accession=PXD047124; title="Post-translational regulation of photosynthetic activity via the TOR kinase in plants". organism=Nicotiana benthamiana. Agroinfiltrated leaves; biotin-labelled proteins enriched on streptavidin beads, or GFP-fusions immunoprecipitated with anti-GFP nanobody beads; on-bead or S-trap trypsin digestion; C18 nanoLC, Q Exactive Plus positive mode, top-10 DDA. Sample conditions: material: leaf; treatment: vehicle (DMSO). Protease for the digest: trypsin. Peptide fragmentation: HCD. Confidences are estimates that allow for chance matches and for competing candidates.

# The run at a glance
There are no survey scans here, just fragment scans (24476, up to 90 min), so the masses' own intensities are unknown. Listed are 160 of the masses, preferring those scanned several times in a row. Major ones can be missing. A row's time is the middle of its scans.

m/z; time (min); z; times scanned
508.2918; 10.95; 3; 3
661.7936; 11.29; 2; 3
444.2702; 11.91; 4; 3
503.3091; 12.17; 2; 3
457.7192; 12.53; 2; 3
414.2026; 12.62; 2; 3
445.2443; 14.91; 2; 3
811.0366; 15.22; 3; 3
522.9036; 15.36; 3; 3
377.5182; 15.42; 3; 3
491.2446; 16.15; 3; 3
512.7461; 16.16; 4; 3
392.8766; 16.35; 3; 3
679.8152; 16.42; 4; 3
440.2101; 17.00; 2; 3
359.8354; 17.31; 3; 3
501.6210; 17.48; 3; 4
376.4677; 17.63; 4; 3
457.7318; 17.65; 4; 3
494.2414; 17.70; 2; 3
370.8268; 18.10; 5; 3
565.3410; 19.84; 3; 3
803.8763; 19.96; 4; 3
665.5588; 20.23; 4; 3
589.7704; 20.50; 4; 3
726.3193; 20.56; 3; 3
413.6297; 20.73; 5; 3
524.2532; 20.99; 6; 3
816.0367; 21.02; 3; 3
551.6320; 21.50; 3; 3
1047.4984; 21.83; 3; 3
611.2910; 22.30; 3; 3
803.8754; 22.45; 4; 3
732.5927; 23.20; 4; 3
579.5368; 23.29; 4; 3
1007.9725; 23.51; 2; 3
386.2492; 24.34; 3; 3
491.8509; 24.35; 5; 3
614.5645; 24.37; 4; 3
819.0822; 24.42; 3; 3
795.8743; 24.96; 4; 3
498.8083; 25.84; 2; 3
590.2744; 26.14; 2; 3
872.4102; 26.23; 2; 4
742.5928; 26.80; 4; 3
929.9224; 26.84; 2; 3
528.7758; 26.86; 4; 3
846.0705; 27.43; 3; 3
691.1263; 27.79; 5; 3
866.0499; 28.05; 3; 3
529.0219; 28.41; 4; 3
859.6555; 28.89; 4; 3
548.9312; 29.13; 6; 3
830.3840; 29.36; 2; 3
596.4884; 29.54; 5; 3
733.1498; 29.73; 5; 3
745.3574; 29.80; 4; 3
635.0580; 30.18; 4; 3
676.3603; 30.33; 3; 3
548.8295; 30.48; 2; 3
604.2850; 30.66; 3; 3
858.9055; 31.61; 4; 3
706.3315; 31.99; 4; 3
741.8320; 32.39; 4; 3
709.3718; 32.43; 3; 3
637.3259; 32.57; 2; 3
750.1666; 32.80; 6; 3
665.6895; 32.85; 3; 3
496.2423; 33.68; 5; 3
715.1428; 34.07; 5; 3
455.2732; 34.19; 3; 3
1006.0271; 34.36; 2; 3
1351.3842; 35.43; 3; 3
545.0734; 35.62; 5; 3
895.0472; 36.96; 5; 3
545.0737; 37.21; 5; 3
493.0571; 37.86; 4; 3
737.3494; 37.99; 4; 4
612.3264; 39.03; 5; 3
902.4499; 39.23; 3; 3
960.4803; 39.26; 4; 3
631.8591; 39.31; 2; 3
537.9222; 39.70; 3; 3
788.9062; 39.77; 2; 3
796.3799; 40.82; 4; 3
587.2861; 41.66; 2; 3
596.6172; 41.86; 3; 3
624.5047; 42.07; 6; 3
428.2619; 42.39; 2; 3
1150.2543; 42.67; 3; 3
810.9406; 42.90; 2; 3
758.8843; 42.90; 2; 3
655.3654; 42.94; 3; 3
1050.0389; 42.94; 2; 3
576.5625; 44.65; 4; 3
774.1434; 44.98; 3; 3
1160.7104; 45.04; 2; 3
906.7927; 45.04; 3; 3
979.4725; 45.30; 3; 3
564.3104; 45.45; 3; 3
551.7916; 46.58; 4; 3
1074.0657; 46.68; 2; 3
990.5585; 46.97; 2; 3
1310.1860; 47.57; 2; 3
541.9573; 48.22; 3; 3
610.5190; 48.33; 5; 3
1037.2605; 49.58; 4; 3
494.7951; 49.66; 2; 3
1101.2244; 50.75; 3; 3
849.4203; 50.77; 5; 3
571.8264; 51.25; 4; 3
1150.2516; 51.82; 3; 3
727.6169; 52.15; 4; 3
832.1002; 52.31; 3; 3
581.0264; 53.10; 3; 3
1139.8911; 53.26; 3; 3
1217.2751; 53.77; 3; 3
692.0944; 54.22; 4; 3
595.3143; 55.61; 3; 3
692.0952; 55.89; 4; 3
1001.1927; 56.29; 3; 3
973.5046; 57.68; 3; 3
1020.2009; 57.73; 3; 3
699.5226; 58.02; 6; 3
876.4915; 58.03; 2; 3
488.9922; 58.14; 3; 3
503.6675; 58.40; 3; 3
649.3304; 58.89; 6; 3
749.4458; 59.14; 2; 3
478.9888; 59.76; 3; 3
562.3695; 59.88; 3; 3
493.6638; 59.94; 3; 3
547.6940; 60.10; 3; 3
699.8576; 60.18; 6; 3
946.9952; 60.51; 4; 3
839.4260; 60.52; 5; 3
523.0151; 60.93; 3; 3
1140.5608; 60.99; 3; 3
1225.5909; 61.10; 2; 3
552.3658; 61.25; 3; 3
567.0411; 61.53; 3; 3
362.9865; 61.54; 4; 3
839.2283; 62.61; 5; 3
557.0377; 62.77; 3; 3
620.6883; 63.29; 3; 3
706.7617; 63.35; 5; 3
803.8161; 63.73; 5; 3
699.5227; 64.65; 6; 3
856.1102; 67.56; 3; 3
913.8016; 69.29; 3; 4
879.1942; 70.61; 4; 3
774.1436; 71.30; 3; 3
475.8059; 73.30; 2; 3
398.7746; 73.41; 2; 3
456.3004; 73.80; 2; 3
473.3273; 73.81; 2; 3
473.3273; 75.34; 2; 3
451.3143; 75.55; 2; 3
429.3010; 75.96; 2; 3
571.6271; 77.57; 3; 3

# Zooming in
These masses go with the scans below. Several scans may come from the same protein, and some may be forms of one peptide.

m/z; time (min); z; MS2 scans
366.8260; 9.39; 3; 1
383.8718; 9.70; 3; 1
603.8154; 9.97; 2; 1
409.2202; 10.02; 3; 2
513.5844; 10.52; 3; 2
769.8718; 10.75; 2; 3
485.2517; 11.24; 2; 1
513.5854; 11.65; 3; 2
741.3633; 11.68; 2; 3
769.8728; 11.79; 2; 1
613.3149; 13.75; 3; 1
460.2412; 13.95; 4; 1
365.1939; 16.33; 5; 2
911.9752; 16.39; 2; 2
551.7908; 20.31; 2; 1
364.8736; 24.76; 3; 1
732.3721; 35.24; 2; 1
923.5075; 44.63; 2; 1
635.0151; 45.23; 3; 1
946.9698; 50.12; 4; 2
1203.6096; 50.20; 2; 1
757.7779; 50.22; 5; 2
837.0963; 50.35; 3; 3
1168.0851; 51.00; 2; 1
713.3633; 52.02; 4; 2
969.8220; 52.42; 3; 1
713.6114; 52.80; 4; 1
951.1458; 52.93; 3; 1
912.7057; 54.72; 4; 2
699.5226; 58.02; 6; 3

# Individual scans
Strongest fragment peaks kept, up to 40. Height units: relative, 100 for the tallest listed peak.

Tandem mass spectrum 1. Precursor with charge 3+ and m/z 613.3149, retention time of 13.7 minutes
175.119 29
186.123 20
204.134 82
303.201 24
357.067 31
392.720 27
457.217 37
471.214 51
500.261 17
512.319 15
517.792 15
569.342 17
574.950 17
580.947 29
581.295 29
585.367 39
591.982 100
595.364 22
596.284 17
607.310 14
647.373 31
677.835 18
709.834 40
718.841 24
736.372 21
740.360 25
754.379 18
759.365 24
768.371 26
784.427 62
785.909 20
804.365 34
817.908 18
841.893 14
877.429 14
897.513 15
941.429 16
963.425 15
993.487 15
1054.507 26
Candidates, best first:
  ALRM(ox)SGGDHIHSGTVVGK (90%)
Explained peaks:
ion	m/z
y2-H2O	186.123
y2	204.134
y3	303.201
y8++	392.720
b9++	471.214
y10++	517.792
p-CH4SO+++	591.982
b11++	596.284
p-H2O+++	607.310
y7	647.373
b14-H2O++	709.834
b14++	718.841
y15-H2O++	740.360
b15-H2O++	759.365
b15++	768.371
y8	784.427
b8	804.365
b16++	817.908
b9-CH4SO	877.429
y9	897.513
b9	941.429
b10	1054.507

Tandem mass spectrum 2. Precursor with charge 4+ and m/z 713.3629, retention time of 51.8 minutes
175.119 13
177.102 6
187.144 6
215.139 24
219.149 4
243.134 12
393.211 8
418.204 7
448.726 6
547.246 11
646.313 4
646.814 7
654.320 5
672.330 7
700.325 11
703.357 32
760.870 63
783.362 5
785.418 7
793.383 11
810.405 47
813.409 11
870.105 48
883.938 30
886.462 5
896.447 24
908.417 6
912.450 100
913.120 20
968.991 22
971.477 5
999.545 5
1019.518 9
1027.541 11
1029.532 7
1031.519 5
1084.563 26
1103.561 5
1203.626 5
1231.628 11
Candidates, best first:
  LEGERDITLGFVDLLRDDFVEQDR (99%)
Explained peaks:
ion	m/z
y1	175.119
a2	215.139
b2	243.134
y3	418.204
b8-H2O++	448.726
y4	547.246
y5	646.313
y10++	646.814
a6	672.330
b6	700.325
y11++	703.357
y12++	760.870
a7	785.418
y6	793.383
y13++	810.405
b7	813.409
y22+++	870.105
y14++	883.938
b8-H2O	896.447
y7	908.417
y15++	912.450
y23+++	913.120
y16++	968.991
a9	999.545
y17++	1019.518
b9	1027.541
b18++	1029.532
b10	1084.563
b11	1231.628

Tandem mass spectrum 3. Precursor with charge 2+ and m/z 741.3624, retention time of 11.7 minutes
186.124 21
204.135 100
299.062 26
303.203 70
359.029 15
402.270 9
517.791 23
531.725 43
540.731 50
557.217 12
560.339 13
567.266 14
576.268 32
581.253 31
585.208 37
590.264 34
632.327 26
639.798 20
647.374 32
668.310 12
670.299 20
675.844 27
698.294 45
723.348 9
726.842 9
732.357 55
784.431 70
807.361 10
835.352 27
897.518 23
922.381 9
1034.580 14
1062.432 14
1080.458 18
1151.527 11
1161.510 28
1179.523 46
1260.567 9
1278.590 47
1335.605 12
Relative to scan 1, this peptide measures about 356.21 Da lighter. The peaks in common include that scan's y2, y3, y7, y8, y9 and y10++. Shifted by that mass, divided by the ion's charge: that scan's b9 to 585.208 (b6 here), b10 to 698.294 (b7 here), b14++ to 540.731 (b11++ here), b15++ to 590.264 (b12++ here), b16++ to 639.798 (b13++ here).
Candidates, best first:
  MSGGDHIHSGTVVGK (99%)
Explained peaks:
ion	m/z
y2-H2O	186.124
y2	204.135
y3	303.203
y4	402.270
y10++	517.791
b11-H2O++	531.725
b11++	540.731
a6	557.217
y6	560.339
b12-H2O++	581.253
b6	585.208
b12++	590.264
y13++	632.327
b13++	639.798
y7	647.374
b14++	668.310
a7	670.299
y14++	675.844
b7	698.294
p-H2O++	732.357
y8	784.431
a8	807.361
b8	835.352
y9	897.518
b9	922.381
y10	1034.580
b11-H2O	1062.432
b11	1080.458
a12	1151.527
b12-H2O	1161.510
b12	1179.523
b13	1278.590
b14	1335.605

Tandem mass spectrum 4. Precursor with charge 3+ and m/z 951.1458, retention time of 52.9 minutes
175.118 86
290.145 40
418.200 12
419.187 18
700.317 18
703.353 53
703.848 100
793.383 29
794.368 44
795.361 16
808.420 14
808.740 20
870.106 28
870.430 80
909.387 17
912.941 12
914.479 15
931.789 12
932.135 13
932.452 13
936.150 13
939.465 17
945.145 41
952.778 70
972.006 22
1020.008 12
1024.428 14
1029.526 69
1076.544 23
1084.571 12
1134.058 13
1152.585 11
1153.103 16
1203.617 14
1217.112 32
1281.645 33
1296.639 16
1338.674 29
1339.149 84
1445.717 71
Compared with scan 2, this peptide measures about 0.99 Da heavier. Recurring here: that scan's b6, b10, b18++ and y1. Shifted by that mass, divided by the ion's charge: scan 2's y3 to 419.187, y6 to 794.368, y11++ to 703.848, y15++ to 912.941, y17++ to 1020.008.
Candidates, best first:
  LEGERDITLGFVDLLRDDFVEQ(deam)DR (99%)
Explained peaks:
ion	m/z
y1	175.118
y2	290.145
y3	419.187
b6	700.317
y11++	703.848
y6	794.368
y22+++	870.430
y7	909.387
y15++	912.941
p-H2O+++	945.145
b17++	972.006
y17++	1020.008
y8	1024.428
b18++	1029.526
y18++	1076.544
b10	1084.571
y19++	1134.058
b20++	1152.585
y20-NH3++	1203.617
b21++	1217.112
b22++	1281.645
y22-NH3++	1296.639
b23++	1339.149
b13	1445.717

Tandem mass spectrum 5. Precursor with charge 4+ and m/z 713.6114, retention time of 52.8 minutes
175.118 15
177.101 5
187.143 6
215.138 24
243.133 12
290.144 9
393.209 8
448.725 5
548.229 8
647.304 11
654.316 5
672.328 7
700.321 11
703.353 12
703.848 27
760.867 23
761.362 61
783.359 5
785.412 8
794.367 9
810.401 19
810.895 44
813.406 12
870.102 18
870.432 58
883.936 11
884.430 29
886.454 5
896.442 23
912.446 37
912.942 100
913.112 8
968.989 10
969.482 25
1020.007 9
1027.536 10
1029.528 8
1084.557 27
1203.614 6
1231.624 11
The same neutral mass as scan 4, at another charge and at about the same time. Shared peaks include that scan's b18++, y1, y2, y6, y11++, y15++, y17++ and y22+++.
Candidates, best first:
  LEGERDITLGFVDLLRDDFVEQ(deam)DR (98%)
Explained peaks:
ion	m/z
y1	175.118
a2	215.138
b2	243.133
y2	290.144
b8-H2O++	448.725
y4	548.229
y5	647.304
a6	672.328
b6	700.321
y11++	703.848
y12++	761.362
a7	785.412
y6	794.367
y13++	810.895
b7	813.406
y22+++	870.432
y14++	884.430
b8-H2O	896.442
y15++	912.942
y16++	969.482
y17++	1020.007
b9	1027.536
b18++	1029.528
b10	1084.557
b11	1231.624

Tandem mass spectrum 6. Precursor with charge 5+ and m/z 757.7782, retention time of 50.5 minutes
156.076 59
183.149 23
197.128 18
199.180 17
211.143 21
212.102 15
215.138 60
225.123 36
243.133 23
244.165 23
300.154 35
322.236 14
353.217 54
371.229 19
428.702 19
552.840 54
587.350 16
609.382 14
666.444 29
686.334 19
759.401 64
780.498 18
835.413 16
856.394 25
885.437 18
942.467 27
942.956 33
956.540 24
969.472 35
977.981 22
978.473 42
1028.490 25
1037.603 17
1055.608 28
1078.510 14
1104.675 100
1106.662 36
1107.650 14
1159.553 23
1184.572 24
Candidates, best first:
  ELGVPIVMHDYLTGGFTANTSLAHYC(cam)RDNGLLLH (60%)
  another sequence or form (40%)
Explained peaks:
ion	m/z
y1	156.076
a2	215.138
b2-H2O	225.123
b2	243.133
b3	300.154
y15++	885.437
y16++	942.467
y17-NH3++	969.472
y17++	977.981
y18++	1028.490
b29+++	1078.510

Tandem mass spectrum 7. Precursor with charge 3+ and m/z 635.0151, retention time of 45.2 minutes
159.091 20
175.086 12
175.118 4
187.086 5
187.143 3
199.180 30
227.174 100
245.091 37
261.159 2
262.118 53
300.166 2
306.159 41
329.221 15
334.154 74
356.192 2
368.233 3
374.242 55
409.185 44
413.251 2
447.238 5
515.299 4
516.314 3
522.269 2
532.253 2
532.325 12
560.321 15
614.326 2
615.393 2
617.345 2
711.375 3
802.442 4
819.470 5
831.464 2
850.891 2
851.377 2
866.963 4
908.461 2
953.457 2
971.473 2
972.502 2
Candidates, best first:
  (cam)-LEGERDITLGFVDLLR (40%)
  another sequence or form (60%)
Explained peaks:
ion	m/z
y1	175.118
y4	516.314
y14++	802.442
y7	819.470
y15++	866.963
b8-H2O	953.457
b8	971.473

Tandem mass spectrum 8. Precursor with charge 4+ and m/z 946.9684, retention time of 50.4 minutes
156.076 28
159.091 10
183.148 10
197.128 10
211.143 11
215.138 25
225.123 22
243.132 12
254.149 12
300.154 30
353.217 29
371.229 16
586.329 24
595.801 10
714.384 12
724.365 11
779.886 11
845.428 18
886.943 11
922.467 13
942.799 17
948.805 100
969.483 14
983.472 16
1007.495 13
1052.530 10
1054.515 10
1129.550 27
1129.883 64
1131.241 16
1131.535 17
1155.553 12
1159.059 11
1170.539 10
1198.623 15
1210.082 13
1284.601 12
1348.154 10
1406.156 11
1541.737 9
Candidates, best first:
  ELGVPIVMHDYLTGGFTANTSLAHYC(cam)RDNGLLLH (60%)
  another sequence or form (40%)
Explained peaks:
ion	m/z
y1	156.076
a2	215.138
b2-H2O	225.123
b2	243.132
GVP internal	254.149
b3	300.154
y30+++	1129.550
y30+++ isotope	1129.883

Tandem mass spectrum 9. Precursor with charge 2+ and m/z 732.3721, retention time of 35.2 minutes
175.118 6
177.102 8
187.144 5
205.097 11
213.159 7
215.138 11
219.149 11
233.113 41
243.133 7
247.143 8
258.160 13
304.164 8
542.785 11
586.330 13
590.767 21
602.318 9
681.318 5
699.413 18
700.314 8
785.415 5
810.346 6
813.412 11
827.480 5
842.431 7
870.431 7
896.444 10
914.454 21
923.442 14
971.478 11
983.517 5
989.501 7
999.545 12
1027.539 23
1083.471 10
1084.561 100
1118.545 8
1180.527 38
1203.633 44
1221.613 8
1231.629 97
Relative to scan 2, the neutral mass is about 1386.69 Da lighter. The peaks in common include that scan's b2, b7, b9, b10 and b11.
Candidates, best first:
  LEGERDITLGFVD (99%)
Explained peaks:
ion	m/z
GF-CO internal	177.102
GF internal	205.097
a2	215.138
FV-CO internal	219.149
y2	233.113
b2	243.133
FV internal	247.143
GFV internal	304.164
b10++	542.785
a7	785.415
b7	813.412
b8-H2O	896.444
b8	914.454
a9	999.545
b9	1027.539
b10	1084.561
a11	1203.633
y11	1221.613
b11	1231.629

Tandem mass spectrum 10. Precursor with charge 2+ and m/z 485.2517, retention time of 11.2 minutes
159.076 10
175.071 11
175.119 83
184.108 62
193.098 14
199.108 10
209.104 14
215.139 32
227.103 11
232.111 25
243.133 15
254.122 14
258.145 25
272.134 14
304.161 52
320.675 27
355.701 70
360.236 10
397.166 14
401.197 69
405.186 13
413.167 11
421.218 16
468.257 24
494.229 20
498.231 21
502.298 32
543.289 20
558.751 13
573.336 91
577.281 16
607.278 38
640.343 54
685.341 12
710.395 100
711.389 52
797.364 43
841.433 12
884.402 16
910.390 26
Candidates, best first:
  (cam)-AMHAVIDR (85%)
  another sequence or form (15%)
Explained peaks:
ion	m/z
y1	175.119
a2	232.111
y2-H2O	272.134
y6++	355.701
b3	397.166
y7++	421.218
y4	502.298
y5	573.336
y6	710.395
y7	841.433

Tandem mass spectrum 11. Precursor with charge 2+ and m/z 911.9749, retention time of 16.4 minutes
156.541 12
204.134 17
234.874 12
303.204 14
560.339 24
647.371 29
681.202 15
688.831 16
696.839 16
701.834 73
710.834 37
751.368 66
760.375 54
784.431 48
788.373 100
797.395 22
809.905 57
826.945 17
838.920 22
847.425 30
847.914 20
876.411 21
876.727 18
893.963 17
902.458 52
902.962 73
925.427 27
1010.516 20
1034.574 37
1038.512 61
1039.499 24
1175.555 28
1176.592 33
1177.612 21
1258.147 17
Candidates, best first:
  ALRMSGGDHIHSGTVVGK as its M+1 isotope (90%)
Explained peaks:
ion	m/z
y2	204.134
y3	303.204
y6	560.339
y7	647.371
b14-H2O++	701.834
b14++	710.834
b15-H2O++	751.368
b15++	760.375
y8	784.431
b8	788.373
b16++	809.905
p-H2O++	902.458
p-NH3++	902.962
b9	925.427
a10	1010.516
y10	1034.574
b10	1038.512

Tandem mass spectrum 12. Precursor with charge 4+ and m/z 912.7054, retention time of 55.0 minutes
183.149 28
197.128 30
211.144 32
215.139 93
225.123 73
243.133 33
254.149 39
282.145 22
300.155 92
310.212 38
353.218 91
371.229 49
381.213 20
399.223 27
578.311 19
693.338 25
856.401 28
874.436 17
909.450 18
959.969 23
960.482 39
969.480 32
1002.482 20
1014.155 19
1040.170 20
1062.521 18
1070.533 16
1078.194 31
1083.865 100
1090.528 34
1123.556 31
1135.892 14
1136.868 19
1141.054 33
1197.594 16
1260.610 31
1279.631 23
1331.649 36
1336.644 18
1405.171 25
Candidates, best first:
  ELGVPIVMHDYLTGGFTANTSLAHYC(cam)RDNGLLL (90%)
Explained peaks:
ion	m/z
PI-CO internal	183.149
VP internal	197.128
PI internal	211.144
a2	215.139
b2-H2O	225.123
b2	243.133
GVP internal	254.149
b3-H2O	282.145
b3	300.155
VPI internal	310.212
a4	371.229
b4-H2O	381.213
b4	399.223
PIVMH internal	578.311
PIVMHD internal	693.338
y16++	909.450
y17++	959.969
y29+++	1083.865
y20++	1090.528
y9	1123.556
y31+++	1135.892
y21++	1141.054
y22++	1197.594
y10	1260.610
y11	1331.649
y24++	1336.644
y25++	1405.171

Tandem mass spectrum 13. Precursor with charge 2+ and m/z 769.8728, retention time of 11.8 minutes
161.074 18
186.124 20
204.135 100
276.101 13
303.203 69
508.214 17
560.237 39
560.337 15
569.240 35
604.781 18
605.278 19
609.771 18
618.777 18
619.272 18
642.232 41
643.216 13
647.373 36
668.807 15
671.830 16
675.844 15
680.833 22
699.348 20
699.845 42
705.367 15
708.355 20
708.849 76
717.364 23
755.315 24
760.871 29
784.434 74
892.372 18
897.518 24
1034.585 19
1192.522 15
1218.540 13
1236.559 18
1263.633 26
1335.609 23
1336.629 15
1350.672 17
Against scan 3, the neutral mass is about 57.02 Da heavier. Recurring here: that scan's y2, y3, y6, y7, y8, y9, y10 and y14++. Moved by the same mass, divided by the ion's charge: that scan's b6 to 642.232, b7 to 755.315, b8 to 892.372, b11++ to 569.240, b12 to 1236.559.
Candidates, best first:
  (cam)-MSGGDHIHSGTVVGK (80%)
  M(cam)SGGDHIHSGTVVGK (10%)
Positional isomers that this scan does not fully resolve.
Explained peaks under the best match:
ion	m/z
a1	161.074
y2-H2O	186.124
y2	204.135
b2	276.101
y3	303.203
b11-H2O++	560.237
y6	560.337
b11++	569.240
b12-H2O++	609.771
b12++	618.777
b6	642.232
y7	647.373
y14++	675.844
b7	755.315
p-H2O++	760.871
y8	784.434
b8	892.372
y9	897.518
y10	1034.585
b12-H2O	1218.540
b12	1236.559
y13	1263.633
b13	1335.609
y14	1350.672

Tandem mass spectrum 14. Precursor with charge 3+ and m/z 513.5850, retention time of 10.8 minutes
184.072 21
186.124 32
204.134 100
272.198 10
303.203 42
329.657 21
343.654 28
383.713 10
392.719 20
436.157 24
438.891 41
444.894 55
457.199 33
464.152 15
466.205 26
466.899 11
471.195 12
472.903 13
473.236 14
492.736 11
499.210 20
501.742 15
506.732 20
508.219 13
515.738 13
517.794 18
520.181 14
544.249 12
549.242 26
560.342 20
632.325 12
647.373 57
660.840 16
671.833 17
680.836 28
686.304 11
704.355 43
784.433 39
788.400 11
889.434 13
Compared with scan 3, this peptide measures about 57.02 Da heavier. Recurring here: that scan's y2, y3, y6, y7, y8 and y10++. Moved by the same mass, divided by the ion's charge: that scan's y13++ to 660.840, y14++ to 704.355.
Candidates, best first:
  MSGGD(cam)HIHSGTVVGK (50%)
  MSGGDH(cam)IHSGTVVGK (20%)
  another sequence or form (30%)
Positional isomers that this scan does not fully resolve.
Explained peaks under the best match:
ion	m/z
y2-H2O	186.124
y2	204.134
y3	303.203
y8-H2O++	383.713
y8++	392.719
y10++	517.794
y6	560.342
y12++	632.325
y7	647.373
y13++	660.840
y14++	704.355
y8	784.433

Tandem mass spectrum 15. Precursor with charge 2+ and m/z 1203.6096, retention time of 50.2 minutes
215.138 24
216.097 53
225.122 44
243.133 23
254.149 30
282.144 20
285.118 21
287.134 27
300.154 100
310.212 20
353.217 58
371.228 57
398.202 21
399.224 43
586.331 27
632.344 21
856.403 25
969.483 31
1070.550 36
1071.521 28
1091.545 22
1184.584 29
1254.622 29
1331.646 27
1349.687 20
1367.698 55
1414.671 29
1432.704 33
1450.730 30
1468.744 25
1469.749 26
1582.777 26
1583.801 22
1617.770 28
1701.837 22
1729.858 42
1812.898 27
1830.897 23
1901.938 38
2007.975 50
Compared with scan 12, the neutral mass is about 1241.59 Da lighter. Recurring here: scan 12's b2, b3 and b4.
Candidates, best first:
  ELGVPIVMHDYLTGGFTANTSLA (99%)
Explained peaks:
ion	m/z
a2	215.138
NT internal	216.097
b2-H2O	225.122
b2	243.133
GVP internal	254.149
b3-H2O	282.144
TAN internal	287.134
b3	300.154
VPI internal	310.212
a4	371.228
b4	399.224
b10	1091.545
b11	1254.622
b12-H2O	1349.687
b12	1367.698
b13-H2O	1450.730
b13	1468.744
b13 isotope	1469.749
b15	1582.777
b16	1729.858
b17-H2O	1812.898
b17	1830.897
b18	1901.938
y19	2007.975

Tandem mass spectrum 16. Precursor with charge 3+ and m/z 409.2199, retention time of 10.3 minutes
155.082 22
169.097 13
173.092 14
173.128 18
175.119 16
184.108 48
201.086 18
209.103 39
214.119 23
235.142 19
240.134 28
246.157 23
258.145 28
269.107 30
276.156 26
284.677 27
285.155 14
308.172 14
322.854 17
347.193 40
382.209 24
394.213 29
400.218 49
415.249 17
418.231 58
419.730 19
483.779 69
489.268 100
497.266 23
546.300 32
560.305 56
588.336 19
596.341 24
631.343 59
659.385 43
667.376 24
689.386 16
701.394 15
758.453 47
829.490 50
Against scan 10, this peptide measures about 256.15 Da heavier. Moved by the same mass, divided by the ion's charge: that scan's y4 to 758.453 (y6 here), y5 to 829.490 (y7 here), y6++ to 483.779 (y8++ here).
Candidates, best first:
  (cam)-AMHAVIDRQK (60%)
  AM(cam)HAVIDRQK (10%)
  another sequence or form (30%)
Positional isomers that this scan does not fully resolve.
Explained peaks under the best match:
ion	m/z
y2-NH3	258.145
HAV internal	308.172
y8+++	322.854
y7++	415.249
y8++	483.779
y4	546.300
y5	659.385
y6	758.453
y7	829.490

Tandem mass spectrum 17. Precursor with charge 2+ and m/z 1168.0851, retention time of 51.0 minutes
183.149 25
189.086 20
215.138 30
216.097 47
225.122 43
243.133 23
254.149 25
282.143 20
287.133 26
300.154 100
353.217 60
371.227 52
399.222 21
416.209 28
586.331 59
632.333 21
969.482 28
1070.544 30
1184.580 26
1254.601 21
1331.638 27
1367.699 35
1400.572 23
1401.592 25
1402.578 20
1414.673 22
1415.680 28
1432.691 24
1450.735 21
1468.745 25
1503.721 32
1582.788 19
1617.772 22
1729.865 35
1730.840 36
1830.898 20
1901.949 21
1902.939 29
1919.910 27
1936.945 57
Compared with scan 15, the neutral mass is about 71.05 Da lighter. The peaks in common include scan 15's b3, b4, b12, b13, b15, b16, b17 and b18. Shifted by that mass: that scan's y19 to 1936.945 (y18 here).
Candidates, best first:
  ELGVPIVMHDYLTGGFTANTSL (90%)
Explained peaks:
ion	m/z
TS internal	189.086
a2	215.138
NT internal	216.097
b2-H2O	225.122
b2	243.133
GVP internal	254.149
b3-H2O	282.143
TAN internal	287.133
b3	300.154
a4	371.227
b4	399.222
y4-H2O	416.209
b12	1367.699
b13-H2O	1450.735
b13	1468.745
b15	1582.788
b16	1729.865
b17	1830.898
b18	1901.949
b18 isotope	1902.939
y18-NH3	1919.910
y18	1936.945

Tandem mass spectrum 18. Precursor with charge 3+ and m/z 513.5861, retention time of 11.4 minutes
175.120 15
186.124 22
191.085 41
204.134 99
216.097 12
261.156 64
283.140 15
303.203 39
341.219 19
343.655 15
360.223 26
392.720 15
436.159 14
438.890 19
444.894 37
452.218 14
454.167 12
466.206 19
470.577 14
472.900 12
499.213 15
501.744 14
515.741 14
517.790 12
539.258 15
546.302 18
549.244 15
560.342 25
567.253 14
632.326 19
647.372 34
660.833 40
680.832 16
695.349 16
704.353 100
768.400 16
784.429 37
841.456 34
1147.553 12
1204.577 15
Against scan 3, this peptide measures about 57.03 Da heavier. Recurring here: scan 3's y2, y3, y6, y7 and y8. Moved by the same mass, divided by the ion's charge: that scan's y10++ to 546.302, y13++ to 660.833, y14++ to 704.353.
Candidates, best first:
  MSGGDH(cam)IHSGTVVGK (60%)
  MSGGD(cam)HIHSGTVVGK (10%)
  another sequence or form (30%)
Positional isomers that this scan does not fully resolve.
Explained peaks under the best match:
ion	m/z
y2-H2O	186.124
a2	191.085
y2	204.134
y3	303.203
y8++	392.720
y10++	546.302
y6	560.342
y12++	632.326
y7	647.372
y13++	660.833
y14-H2O++	695.349
y14++	704.353
y8	784.429

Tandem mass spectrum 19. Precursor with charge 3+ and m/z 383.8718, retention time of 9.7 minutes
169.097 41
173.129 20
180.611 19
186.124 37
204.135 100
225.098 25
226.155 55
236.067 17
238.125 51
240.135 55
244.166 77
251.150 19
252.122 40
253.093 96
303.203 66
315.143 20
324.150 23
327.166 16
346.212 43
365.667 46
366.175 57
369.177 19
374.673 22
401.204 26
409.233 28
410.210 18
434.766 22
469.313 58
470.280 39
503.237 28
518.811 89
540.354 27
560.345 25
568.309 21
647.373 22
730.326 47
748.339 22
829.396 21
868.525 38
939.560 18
Compared with scan 3, the neutral mass is about 332.12 Da lighter. The peaks in common include scan 3's y2, y3, y6 and y7. Shifted by that mass, divided by the ion's charge: scan 3's b6 to 253.093 (b2 here), b7 to 366.175 (b3 here), b8 to 503.237 (b4 here), b11 to 748.339 (b7 here), b11++ to 374.673 (b7++ here).
Candidates, best first:
  DHIHSGTVVGK (99%)
Explained peaks:
ion	m/z
y2-H2O	186.124
y2	204.135
a2	225.098
HI internal	251.150
b4++	252.122
b2	253.093
y3	303.203
b6-H2O++	315.143
b6++	324.150
b7-H2O++	365.667
b3	366.175
b7++	374.673
b4	503.237
y6	560.345
y7	647.373
b7-H2O	730.326
b7	748.339
b8-H2O	829.396

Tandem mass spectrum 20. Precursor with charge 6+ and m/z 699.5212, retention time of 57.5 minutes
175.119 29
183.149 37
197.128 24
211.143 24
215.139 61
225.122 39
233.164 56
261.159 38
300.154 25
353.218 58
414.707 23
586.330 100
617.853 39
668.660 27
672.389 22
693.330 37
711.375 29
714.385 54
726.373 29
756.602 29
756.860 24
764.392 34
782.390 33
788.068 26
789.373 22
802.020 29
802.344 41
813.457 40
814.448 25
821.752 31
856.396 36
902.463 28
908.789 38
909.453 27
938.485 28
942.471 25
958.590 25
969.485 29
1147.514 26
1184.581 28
Candidates, best first:
  ELGVPIVMHDYLTGGFTANTSLAHYC(cam)RDN(deam)GLLLHIHR (25%)
  ELGVPIVMHDYLTGGFTAN(deam)TSLAHYC(cam)RDNGLLLHIHR (15%)
  ELGVPIVMHDYLTGGFTANTSLAHYC(cam)RDNGLLLHIHR as its M+1 isotope (10%)
  another sequence or form (50%)
Explained peaks under the best match:
ion	m/z
y1	175.119
a2	215.139
b2-H2O	225.122
b3	300.154
y18+++	726.373
y19+++	764.392
y20+++	788.068
y21+++	821.752
y24+++	908.789
y15++	938.485
y25+++	942.471
y8	958.590

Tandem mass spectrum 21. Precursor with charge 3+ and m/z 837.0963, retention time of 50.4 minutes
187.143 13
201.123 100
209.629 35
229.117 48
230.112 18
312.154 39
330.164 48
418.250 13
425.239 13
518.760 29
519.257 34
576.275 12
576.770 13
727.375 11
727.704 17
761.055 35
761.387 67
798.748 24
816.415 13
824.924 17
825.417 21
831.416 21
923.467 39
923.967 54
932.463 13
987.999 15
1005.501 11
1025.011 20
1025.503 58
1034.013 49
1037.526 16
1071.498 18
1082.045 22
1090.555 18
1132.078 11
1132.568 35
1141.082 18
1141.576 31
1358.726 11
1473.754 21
Candidates, best first:
  DITLGFVDLLRDDFVEQDRSR (90%)
Explained peaks:
ion	m/z
a2	201.123
y3++	209.629
b2	229.117
b3-H2O	312.154
b3	330.164
y3	418.250
b4-H2O	425.239
y8++	518.760
y8++ isotope	519.257
y9++	576.275
y18+++	727.375
y18+++ isotope	727.704
y19+++	761.055
y19+++ isotope	761.387
y20+++	798.748
y13-NH3++	816.415
y13++	824.924
p-NH3+++	831.416
y16++	1005.501
y17-H2O++	1025.011
y17-NH3++	1025.503
y17++	1034.013
y18-NH3++	1082.045
y18++	1090.555
y19-H2O++	1132.078
y19-NH3++	1132.568
y19++	1141.082
y19++ isotope	1141.576
b12	1358.726
b13	1473.754

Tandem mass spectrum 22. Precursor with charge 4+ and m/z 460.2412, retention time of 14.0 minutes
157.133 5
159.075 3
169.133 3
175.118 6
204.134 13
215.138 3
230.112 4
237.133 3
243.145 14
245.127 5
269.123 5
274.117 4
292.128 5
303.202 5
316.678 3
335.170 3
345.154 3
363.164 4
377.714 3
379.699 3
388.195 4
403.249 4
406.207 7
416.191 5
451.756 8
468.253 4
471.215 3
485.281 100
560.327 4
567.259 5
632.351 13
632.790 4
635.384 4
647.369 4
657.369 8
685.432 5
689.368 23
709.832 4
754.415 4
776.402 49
The same neutral mass as scan 1, in a different charge state and at about the same time. Shared peaks include scan 1's b9++, y2, y3 and y7.
Candidates, best first:
  ALRM(ox)SGGDHIHSGTVVGK (60%)
  another sequence or form (40%)
Explained peaks:
ion	m/z
a2	157.133
y2	204.134
y3	303.202
b9++	471.215
y7	647.369
b14-H2O++	709.832

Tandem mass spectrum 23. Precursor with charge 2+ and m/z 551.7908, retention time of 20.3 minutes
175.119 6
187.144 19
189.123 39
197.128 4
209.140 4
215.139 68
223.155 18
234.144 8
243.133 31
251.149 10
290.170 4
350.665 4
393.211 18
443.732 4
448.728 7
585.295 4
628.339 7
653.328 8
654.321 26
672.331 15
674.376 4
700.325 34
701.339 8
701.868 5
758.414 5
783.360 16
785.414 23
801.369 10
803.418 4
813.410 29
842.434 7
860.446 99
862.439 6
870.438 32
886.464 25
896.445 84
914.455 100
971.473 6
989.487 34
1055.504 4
Against scan 9, this peptide measures about 361.16 Da lighter. Recurring here: scan 9's b2, b7 and b8. Moved by the same mass: that scan's y11 to 860.446 (y8 here).
Candidates, best first:
  LEGERDITLG (99%)
Explained peaks:
ion	m/z
y2	189.123
a2	215.139
b2	243.133
y3	290.170
b6++	350.665
y7-H2O++	393.211
b8-H2O++	448.728
b5	585.295
a6	672.331
y6	674.376
b6	700.325
y7-H2O	785.414
y7	803.418
b7	813.410
y8-H2O	842.434
y8	860.446
a8	886.464
b8-H2O	896.445
b8	914.455
y9-H2O	971.473
y9	989.487

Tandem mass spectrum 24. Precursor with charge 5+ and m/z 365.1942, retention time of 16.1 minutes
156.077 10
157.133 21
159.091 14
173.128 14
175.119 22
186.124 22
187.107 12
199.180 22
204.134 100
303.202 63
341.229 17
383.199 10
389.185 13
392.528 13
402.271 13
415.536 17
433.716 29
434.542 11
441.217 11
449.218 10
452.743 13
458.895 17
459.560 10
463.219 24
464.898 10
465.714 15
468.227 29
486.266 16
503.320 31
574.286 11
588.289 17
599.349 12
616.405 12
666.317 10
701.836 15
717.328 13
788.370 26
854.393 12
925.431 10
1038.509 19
Against scan 1, the neutral mass is about 15.99 Da lighter. The peaks in common include scan 1's y2 and y3. Shifted by that mass, divided by the ion's charge: that scan's b8 to 788.370, b9 to 925.431, b9++ to 463.219, b10 to 1038.509, b11++ to 588.289.
Candidates, best first:
  ALRMSGGDHIHSGTVVGK (99%)
Explained peaks:
ion	m/z
a2	157.133
y2-H2O	186.124
y2-NH3	187.107
y2	204.134
y3	303.202
b3	341.229
b11+++	392.528
y4	402.271
b9++	463.219
y5	503.320
b11++	588.289
b14-H2O++	701.836
b8	788.370
b9	925.431
b10	1038.509

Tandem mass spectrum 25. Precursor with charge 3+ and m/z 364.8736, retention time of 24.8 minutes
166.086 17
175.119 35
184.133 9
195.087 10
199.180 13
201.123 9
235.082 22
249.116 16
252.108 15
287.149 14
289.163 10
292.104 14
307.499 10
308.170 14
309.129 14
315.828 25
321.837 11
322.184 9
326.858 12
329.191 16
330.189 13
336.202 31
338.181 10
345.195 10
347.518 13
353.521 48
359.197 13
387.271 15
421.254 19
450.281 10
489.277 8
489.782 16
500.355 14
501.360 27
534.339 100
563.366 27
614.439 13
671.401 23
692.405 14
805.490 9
Candidates, best first:
  NHGIHFRVL (99%)
Explained peaks:
ion	m/z
b2-NH3	235.082
b2	252.108
b3-NH3	292.104
HGI internal	308.170
b3	309.129
y8+++	326.858
y5++	336.202
p-NH3+++	359.197
y3	387.271
y7++	421.254
y8++	489.782
y4	534.339
y5	671.401

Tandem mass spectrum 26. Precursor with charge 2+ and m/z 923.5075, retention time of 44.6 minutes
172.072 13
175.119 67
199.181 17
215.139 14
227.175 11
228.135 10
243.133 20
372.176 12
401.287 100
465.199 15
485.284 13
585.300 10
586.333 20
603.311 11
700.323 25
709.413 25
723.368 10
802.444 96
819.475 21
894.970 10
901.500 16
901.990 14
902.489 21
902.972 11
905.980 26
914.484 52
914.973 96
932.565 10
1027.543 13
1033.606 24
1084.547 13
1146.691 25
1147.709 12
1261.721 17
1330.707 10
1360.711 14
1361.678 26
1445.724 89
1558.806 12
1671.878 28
Against scan 23, the neutral mass is about 743.43 Da heavier. Shared peaks include scan 23's b2, b5 and b6. Shifted by that mass: that scan's y2 to 932.565 (y8 here), y3 to 1033.606 (y9 here).
Candidates, best first:
  LEGERDITLGFVDLLR (99%)
Explained peaks:
ion	m/z
y1	175.119
LL-CO internal	199.181
a2	215.139
LL internal	227.175
b2	243.133
y3	401.287
b5	585.300
b6	700.323
y12++	709.413
b13++	723.368
y14++	802.444
y7	819.475
y8	932.565
b9	1027.543
y9	1033.606
y10	1146.691
y11	1261.721
b12	1330.707
b13	1445.724
b14	1558.806
b15	1671.878

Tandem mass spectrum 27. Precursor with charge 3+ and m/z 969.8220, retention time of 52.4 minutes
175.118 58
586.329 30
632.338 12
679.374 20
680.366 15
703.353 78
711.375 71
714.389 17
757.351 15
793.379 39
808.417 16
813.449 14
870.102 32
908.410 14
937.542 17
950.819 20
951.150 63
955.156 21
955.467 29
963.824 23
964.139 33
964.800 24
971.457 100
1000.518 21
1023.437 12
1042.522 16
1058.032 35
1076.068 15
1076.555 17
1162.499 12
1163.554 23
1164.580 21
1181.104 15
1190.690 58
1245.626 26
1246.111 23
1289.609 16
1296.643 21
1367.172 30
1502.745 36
Candidates, best first:
  LEGERD(cam)ITLGFVDLLRDDFVEQDR (10%)
  LE(cam)GERDITLGFVDLLRDDFVEQDR (10%)
  LEGE(cam)RDITLGFVDLLRDDFVEQDR (10%)
  another sequence or form (70%)
Positional isomers that this scan does not fully resolve.
Explained peaks under the best match:
ion	m/z
y1	175.118
y11++	703.353
b6	757.351
y6	793.379
b14++	808.417
y21+++	870.102
y7	908.410
p-H2O+++	963.824
p-NH3+++	964.139
b17++	1000.518
y8	1023.437
b18++	1058.032
y18++	1076.068
y9-NH3	1162.499
b20++	1181.104
b21++	1245.626
b23++	1367.172
b13	1502.745

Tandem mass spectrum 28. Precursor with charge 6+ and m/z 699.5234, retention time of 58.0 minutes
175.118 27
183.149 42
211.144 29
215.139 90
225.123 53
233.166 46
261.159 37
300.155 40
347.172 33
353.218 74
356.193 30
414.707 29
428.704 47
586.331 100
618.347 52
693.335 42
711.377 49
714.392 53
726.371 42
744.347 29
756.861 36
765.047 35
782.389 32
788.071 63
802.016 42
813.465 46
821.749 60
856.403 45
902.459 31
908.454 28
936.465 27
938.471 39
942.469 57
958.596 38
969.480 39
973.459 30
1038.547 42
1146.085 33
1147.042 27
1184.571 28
Candidates, best first:
  ELGVPIVMHDYLTGGFTANTSLAHYC(cam)RDN(deam)GLLLHIHR (70%)
  ELGVPIVMHDYLTGGFTANTSLAHYC(cam)RDNGLLLHIHR as its M+1 isotope (15%)
  another sequence or form (15%)
Explained peaks under the best match:
ion	m/z
y1	175.118
a2	215.139
b2-H2O	225.123
b3	300.155
PIVMHD internal	693.335
y18+++	726.371
y20+++	788.071
y21+++	821.749
y15++	938.471
y25+++	942.469
y8	958.596
y17++	1038.547
y19++	1146.085

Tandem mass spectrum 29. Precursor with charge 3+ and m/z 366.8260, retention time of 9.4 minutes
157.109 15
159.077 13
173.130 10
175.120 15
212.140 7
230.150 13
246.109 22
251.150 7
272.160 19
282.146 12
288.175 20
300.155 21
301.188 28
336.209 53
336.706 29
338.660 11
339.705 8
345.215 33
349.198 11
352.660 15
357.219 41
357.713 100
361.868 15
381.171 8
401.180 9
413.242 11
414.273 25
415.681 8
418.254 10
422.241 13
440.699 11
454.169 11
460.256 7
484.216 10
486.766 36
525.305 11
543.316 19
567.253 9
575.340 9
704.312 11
Against scan 3, the neutral mass is about 383.25 Da lighter. Shifted by that mass, divided by the ion's charge: scan 3's y8 to 401.180 (y4 here), y13++ to 440.699 (y9++ here), y14++ to 484.216 (y10++ here).
Candidates, best first:
  MSGGDHIHSGT (85%)
  another sequence or form (15%)
Explained peaks:
ion	m/z
y2-H2O	159.077
y3-H2O	246.109
y4	401.180
y9++	440.699
y10++	484.216

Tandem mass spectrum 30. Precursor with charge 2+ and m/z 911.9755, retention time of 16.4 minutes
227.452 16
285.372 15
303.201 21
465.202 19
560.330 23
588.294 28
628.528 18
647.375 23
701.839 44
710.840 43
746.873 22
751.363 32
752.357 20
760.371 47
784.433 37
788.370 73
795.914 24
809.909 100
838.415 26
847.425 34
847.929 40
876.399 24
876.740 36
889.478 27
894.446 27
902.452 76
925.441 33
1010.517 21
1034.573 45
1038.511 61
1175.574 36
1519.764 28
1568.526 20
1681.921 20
Candidates, best first:
  ALRMSGGDHIHSGTVVGK as its M+1 isotope (99%)
Explained peaks:
ion	m/z
y3	303.201
y6	560.330
b11++	588.294
y7	647.375
b14-H2O++	701.839
b14++	710.840
b15-H2O++	751.363
b15++	760.371
y8	784.433
b8	788.370
b16++	809.909
b17++	838.415
p-H2O++	902.452
b9	925.441
a10	1010.517
y10	1034.573
b10	1038.511
b11	1175.574
b15	1519.764

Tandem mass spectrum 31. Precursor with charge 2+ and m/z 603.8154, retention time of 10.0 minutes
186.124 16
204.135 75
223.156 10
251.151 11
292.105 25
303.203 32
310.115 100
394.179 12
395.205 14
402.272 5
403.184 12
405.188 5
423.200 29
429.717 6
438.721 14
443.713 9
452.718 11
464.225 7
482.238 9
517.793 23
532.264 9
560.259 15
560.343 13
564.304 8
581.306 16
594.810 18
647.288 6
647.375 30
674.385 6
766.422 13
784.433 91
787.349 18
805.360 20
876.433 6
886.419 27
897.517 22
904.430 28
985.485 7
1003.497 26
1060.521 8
Compared with scan 19, this peptide measures about 57.02 Da heavier. Shared peaks include that scan's y2, y3, y6 and y7. Shifted by that mass, divided by the ion's charge: scan 19's b2 to 310.115 (b3 here), b3 to 423.200 (b4 here), b4 to 560.259 (b5 here), b7 to 805.360 (b8 here), b7++ to 403.184 (b8++ here).
Candidates, best first:
  GDHIHSGTVVGK (99%)
Explained peaks:
ion	m/z
y2-H2O	186.124
y2	204.135
HI-CO internal	223.156
HI internal	251.151
b3-H2O	292.105
y3	303.203
b3	310.115
b8-H2O++	394.179
a4	395.205
y4	402.272
b8++	403.184
b4-H2O	405.188
b4	423.200
b9-H2O++	443.713
b9++	452.718
y10++	517.793
a5	532.264
b5	560.259
y6	560.343
p-H2O++	594.810
b6	647.288
y7	647.375
y8-H2O	766.422
y8	784.433
b8-H2O	787.349
b8	805.360
a9	876.433
b9-H2O	886.419
y9	897.517
b9	904.430
b10-H2O	985.485
b10	1003.497
b11	1060.521

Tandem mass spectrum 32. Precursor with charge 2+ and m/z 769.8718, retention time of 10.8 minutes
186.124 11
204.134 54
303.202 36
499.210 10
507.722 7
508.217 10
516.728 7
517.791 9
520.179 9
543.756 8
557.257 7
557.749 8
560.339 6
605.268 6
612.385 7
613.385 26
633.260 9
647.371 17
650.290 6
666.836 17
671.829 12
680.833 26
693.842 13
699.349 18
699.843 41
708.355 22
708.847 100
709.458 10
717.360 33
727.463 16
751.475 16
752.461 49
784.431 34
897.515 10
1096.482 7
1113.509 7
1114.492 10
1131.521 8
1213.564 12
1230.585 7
Relative to scan 3, this peptide measures about 57.02 Da heavier. Shared peaks include scan 3's y2, y3, y6, y7, y8, y9 and y10++.
Candidates, best first:
  (cam)-MSGGDHIHSGTVVGK (55%)
  MSGGD(cam)HIHSGTVVGK (5%)
  another sequence or form (40%)
Positional isomers that this scan does not fully resolve.
Explained peaks under the best match:
ion	m/z
y2-H2O	186.124
y2	204.134
y3	303.202
y10++	517.791
y6	560.339
y7	647.371
y14-H2O++	666.836
y8	784.431
y9	897.515

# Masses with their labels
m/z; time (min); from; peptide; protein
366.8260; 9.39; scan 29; MSGGDHIHSGT; rbcL
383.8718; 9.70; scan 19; DHIHSGTVVGK; rbcL
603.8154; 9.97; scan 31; GDHIHSGTVVGK; rbcL
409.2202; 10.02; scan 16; (cam)-AMHAVIDRQK (uncertain); rbcL, if the peptide is right
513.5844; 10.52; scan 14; MSGGD(cam)HIHSGTVVGK (uncertain); rbcL, if the peptide is right
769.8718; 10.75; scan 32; (cam)-MSGGDHIHSGTVVGK (uncertain); rbcL, if the peptide is right
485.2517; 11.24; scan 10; (cam)-AMHAVIDR; rbcL
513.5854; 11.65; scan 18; MSGGDH(cam)IHSGTVVGK (uncertain); rbcL, if the peptide is right
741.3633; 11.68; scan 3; MSGGDHIHSGTVVGK; rbcL
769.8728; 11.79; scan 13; (cam)-MSGGDHIHSGTVVGK (site uncertain); rbcL
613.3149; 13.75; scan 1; ALRM(ox)SGGDHIHSGTVVGK; rbcL
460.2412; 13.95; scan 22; ALRM(ox)SGGDHIHSGTVVGK (uncertain); rbcL, if the peptide is right
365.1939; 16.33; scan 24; ALRMSGGDHIHSGTVVGK; rbcL
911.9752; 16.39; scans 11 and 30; ALRMSGGDHIHSGTVVGK as its M+1 isotope; rbcL
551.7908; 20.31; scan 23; LEGERDITLG; rbcL
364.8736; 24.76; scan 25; NHGIHFRVL; rbcL
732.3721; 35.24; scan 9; LEGERDITLGFVD; rbcL
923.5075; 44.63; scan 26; LEGERDITLGFVDLLR; rbcL
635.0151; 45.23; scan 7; (cam)-LEGERDITLGFVDLLR (only a guess); rbcL, if the peptide is right
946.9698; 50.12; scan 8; ELGVPIVMHDYLTGGFTANTSLAHYC(cam)RDNGLLLH (uncertain); rbcL, if the peptide is right
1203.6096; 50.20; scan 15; ELGVPIVMHDYLTGGFTANTSLA; rbcL
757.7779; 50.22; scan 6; ELGVPIVMHDYLTGGFTANTSLAHYC(cam)RDNGLLLH (uncertain); rbcL, if the peptide is right
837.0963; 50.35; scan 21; DITLGFVDLLRDDFVEQDRSR; rbcL
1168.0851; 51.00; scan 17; ELGVPIVMHDYLTGGFTANTSL; rbcL
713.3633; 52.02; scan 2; LEGERDITLGFVDLLRDDFVEQDR; rbcL
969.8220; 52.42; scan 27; LEGERD(cam)ITLGFVDLLRDDFVEQDR (only a guess); rbcL, if the peptide is right
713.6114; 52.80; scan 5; LEGERDITLGFVDLLRDDFVEQ(deam)DR; rbcL
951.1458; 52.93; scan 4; LEGERDITLGFVDLLRDDFVEQ(deam)DR; rbcL
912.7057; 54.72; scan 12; ELGVPIVMHDYLTGGFTANTSLAHYC(cam)RDNGLLL; rbcL
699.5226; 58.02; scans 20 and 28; ELGVPIVMHDYLTGGFTANTSLAHYC(cam)RDN(deam)GLLLHIHR (modification uncertain); rbcL

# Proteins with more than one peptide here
- Scans 1, 2, 3, 4, 5, 9, 10, 11, 12, 13, 15, 17, 19, 21, 23, 24, 25, 26, 28, 29, 30 and 31: 16 peptides of Ribulose bisphosphate carboxylase large chain (rbcL, Q3C1J4, Nicotiana sylvestris). These scans cover residues 259-303, 306-314 and 317-360 of its 477 residues. Scans 6, 7, 8, 14, 16, 18, 20, 22, 27 and 32 may belong here too.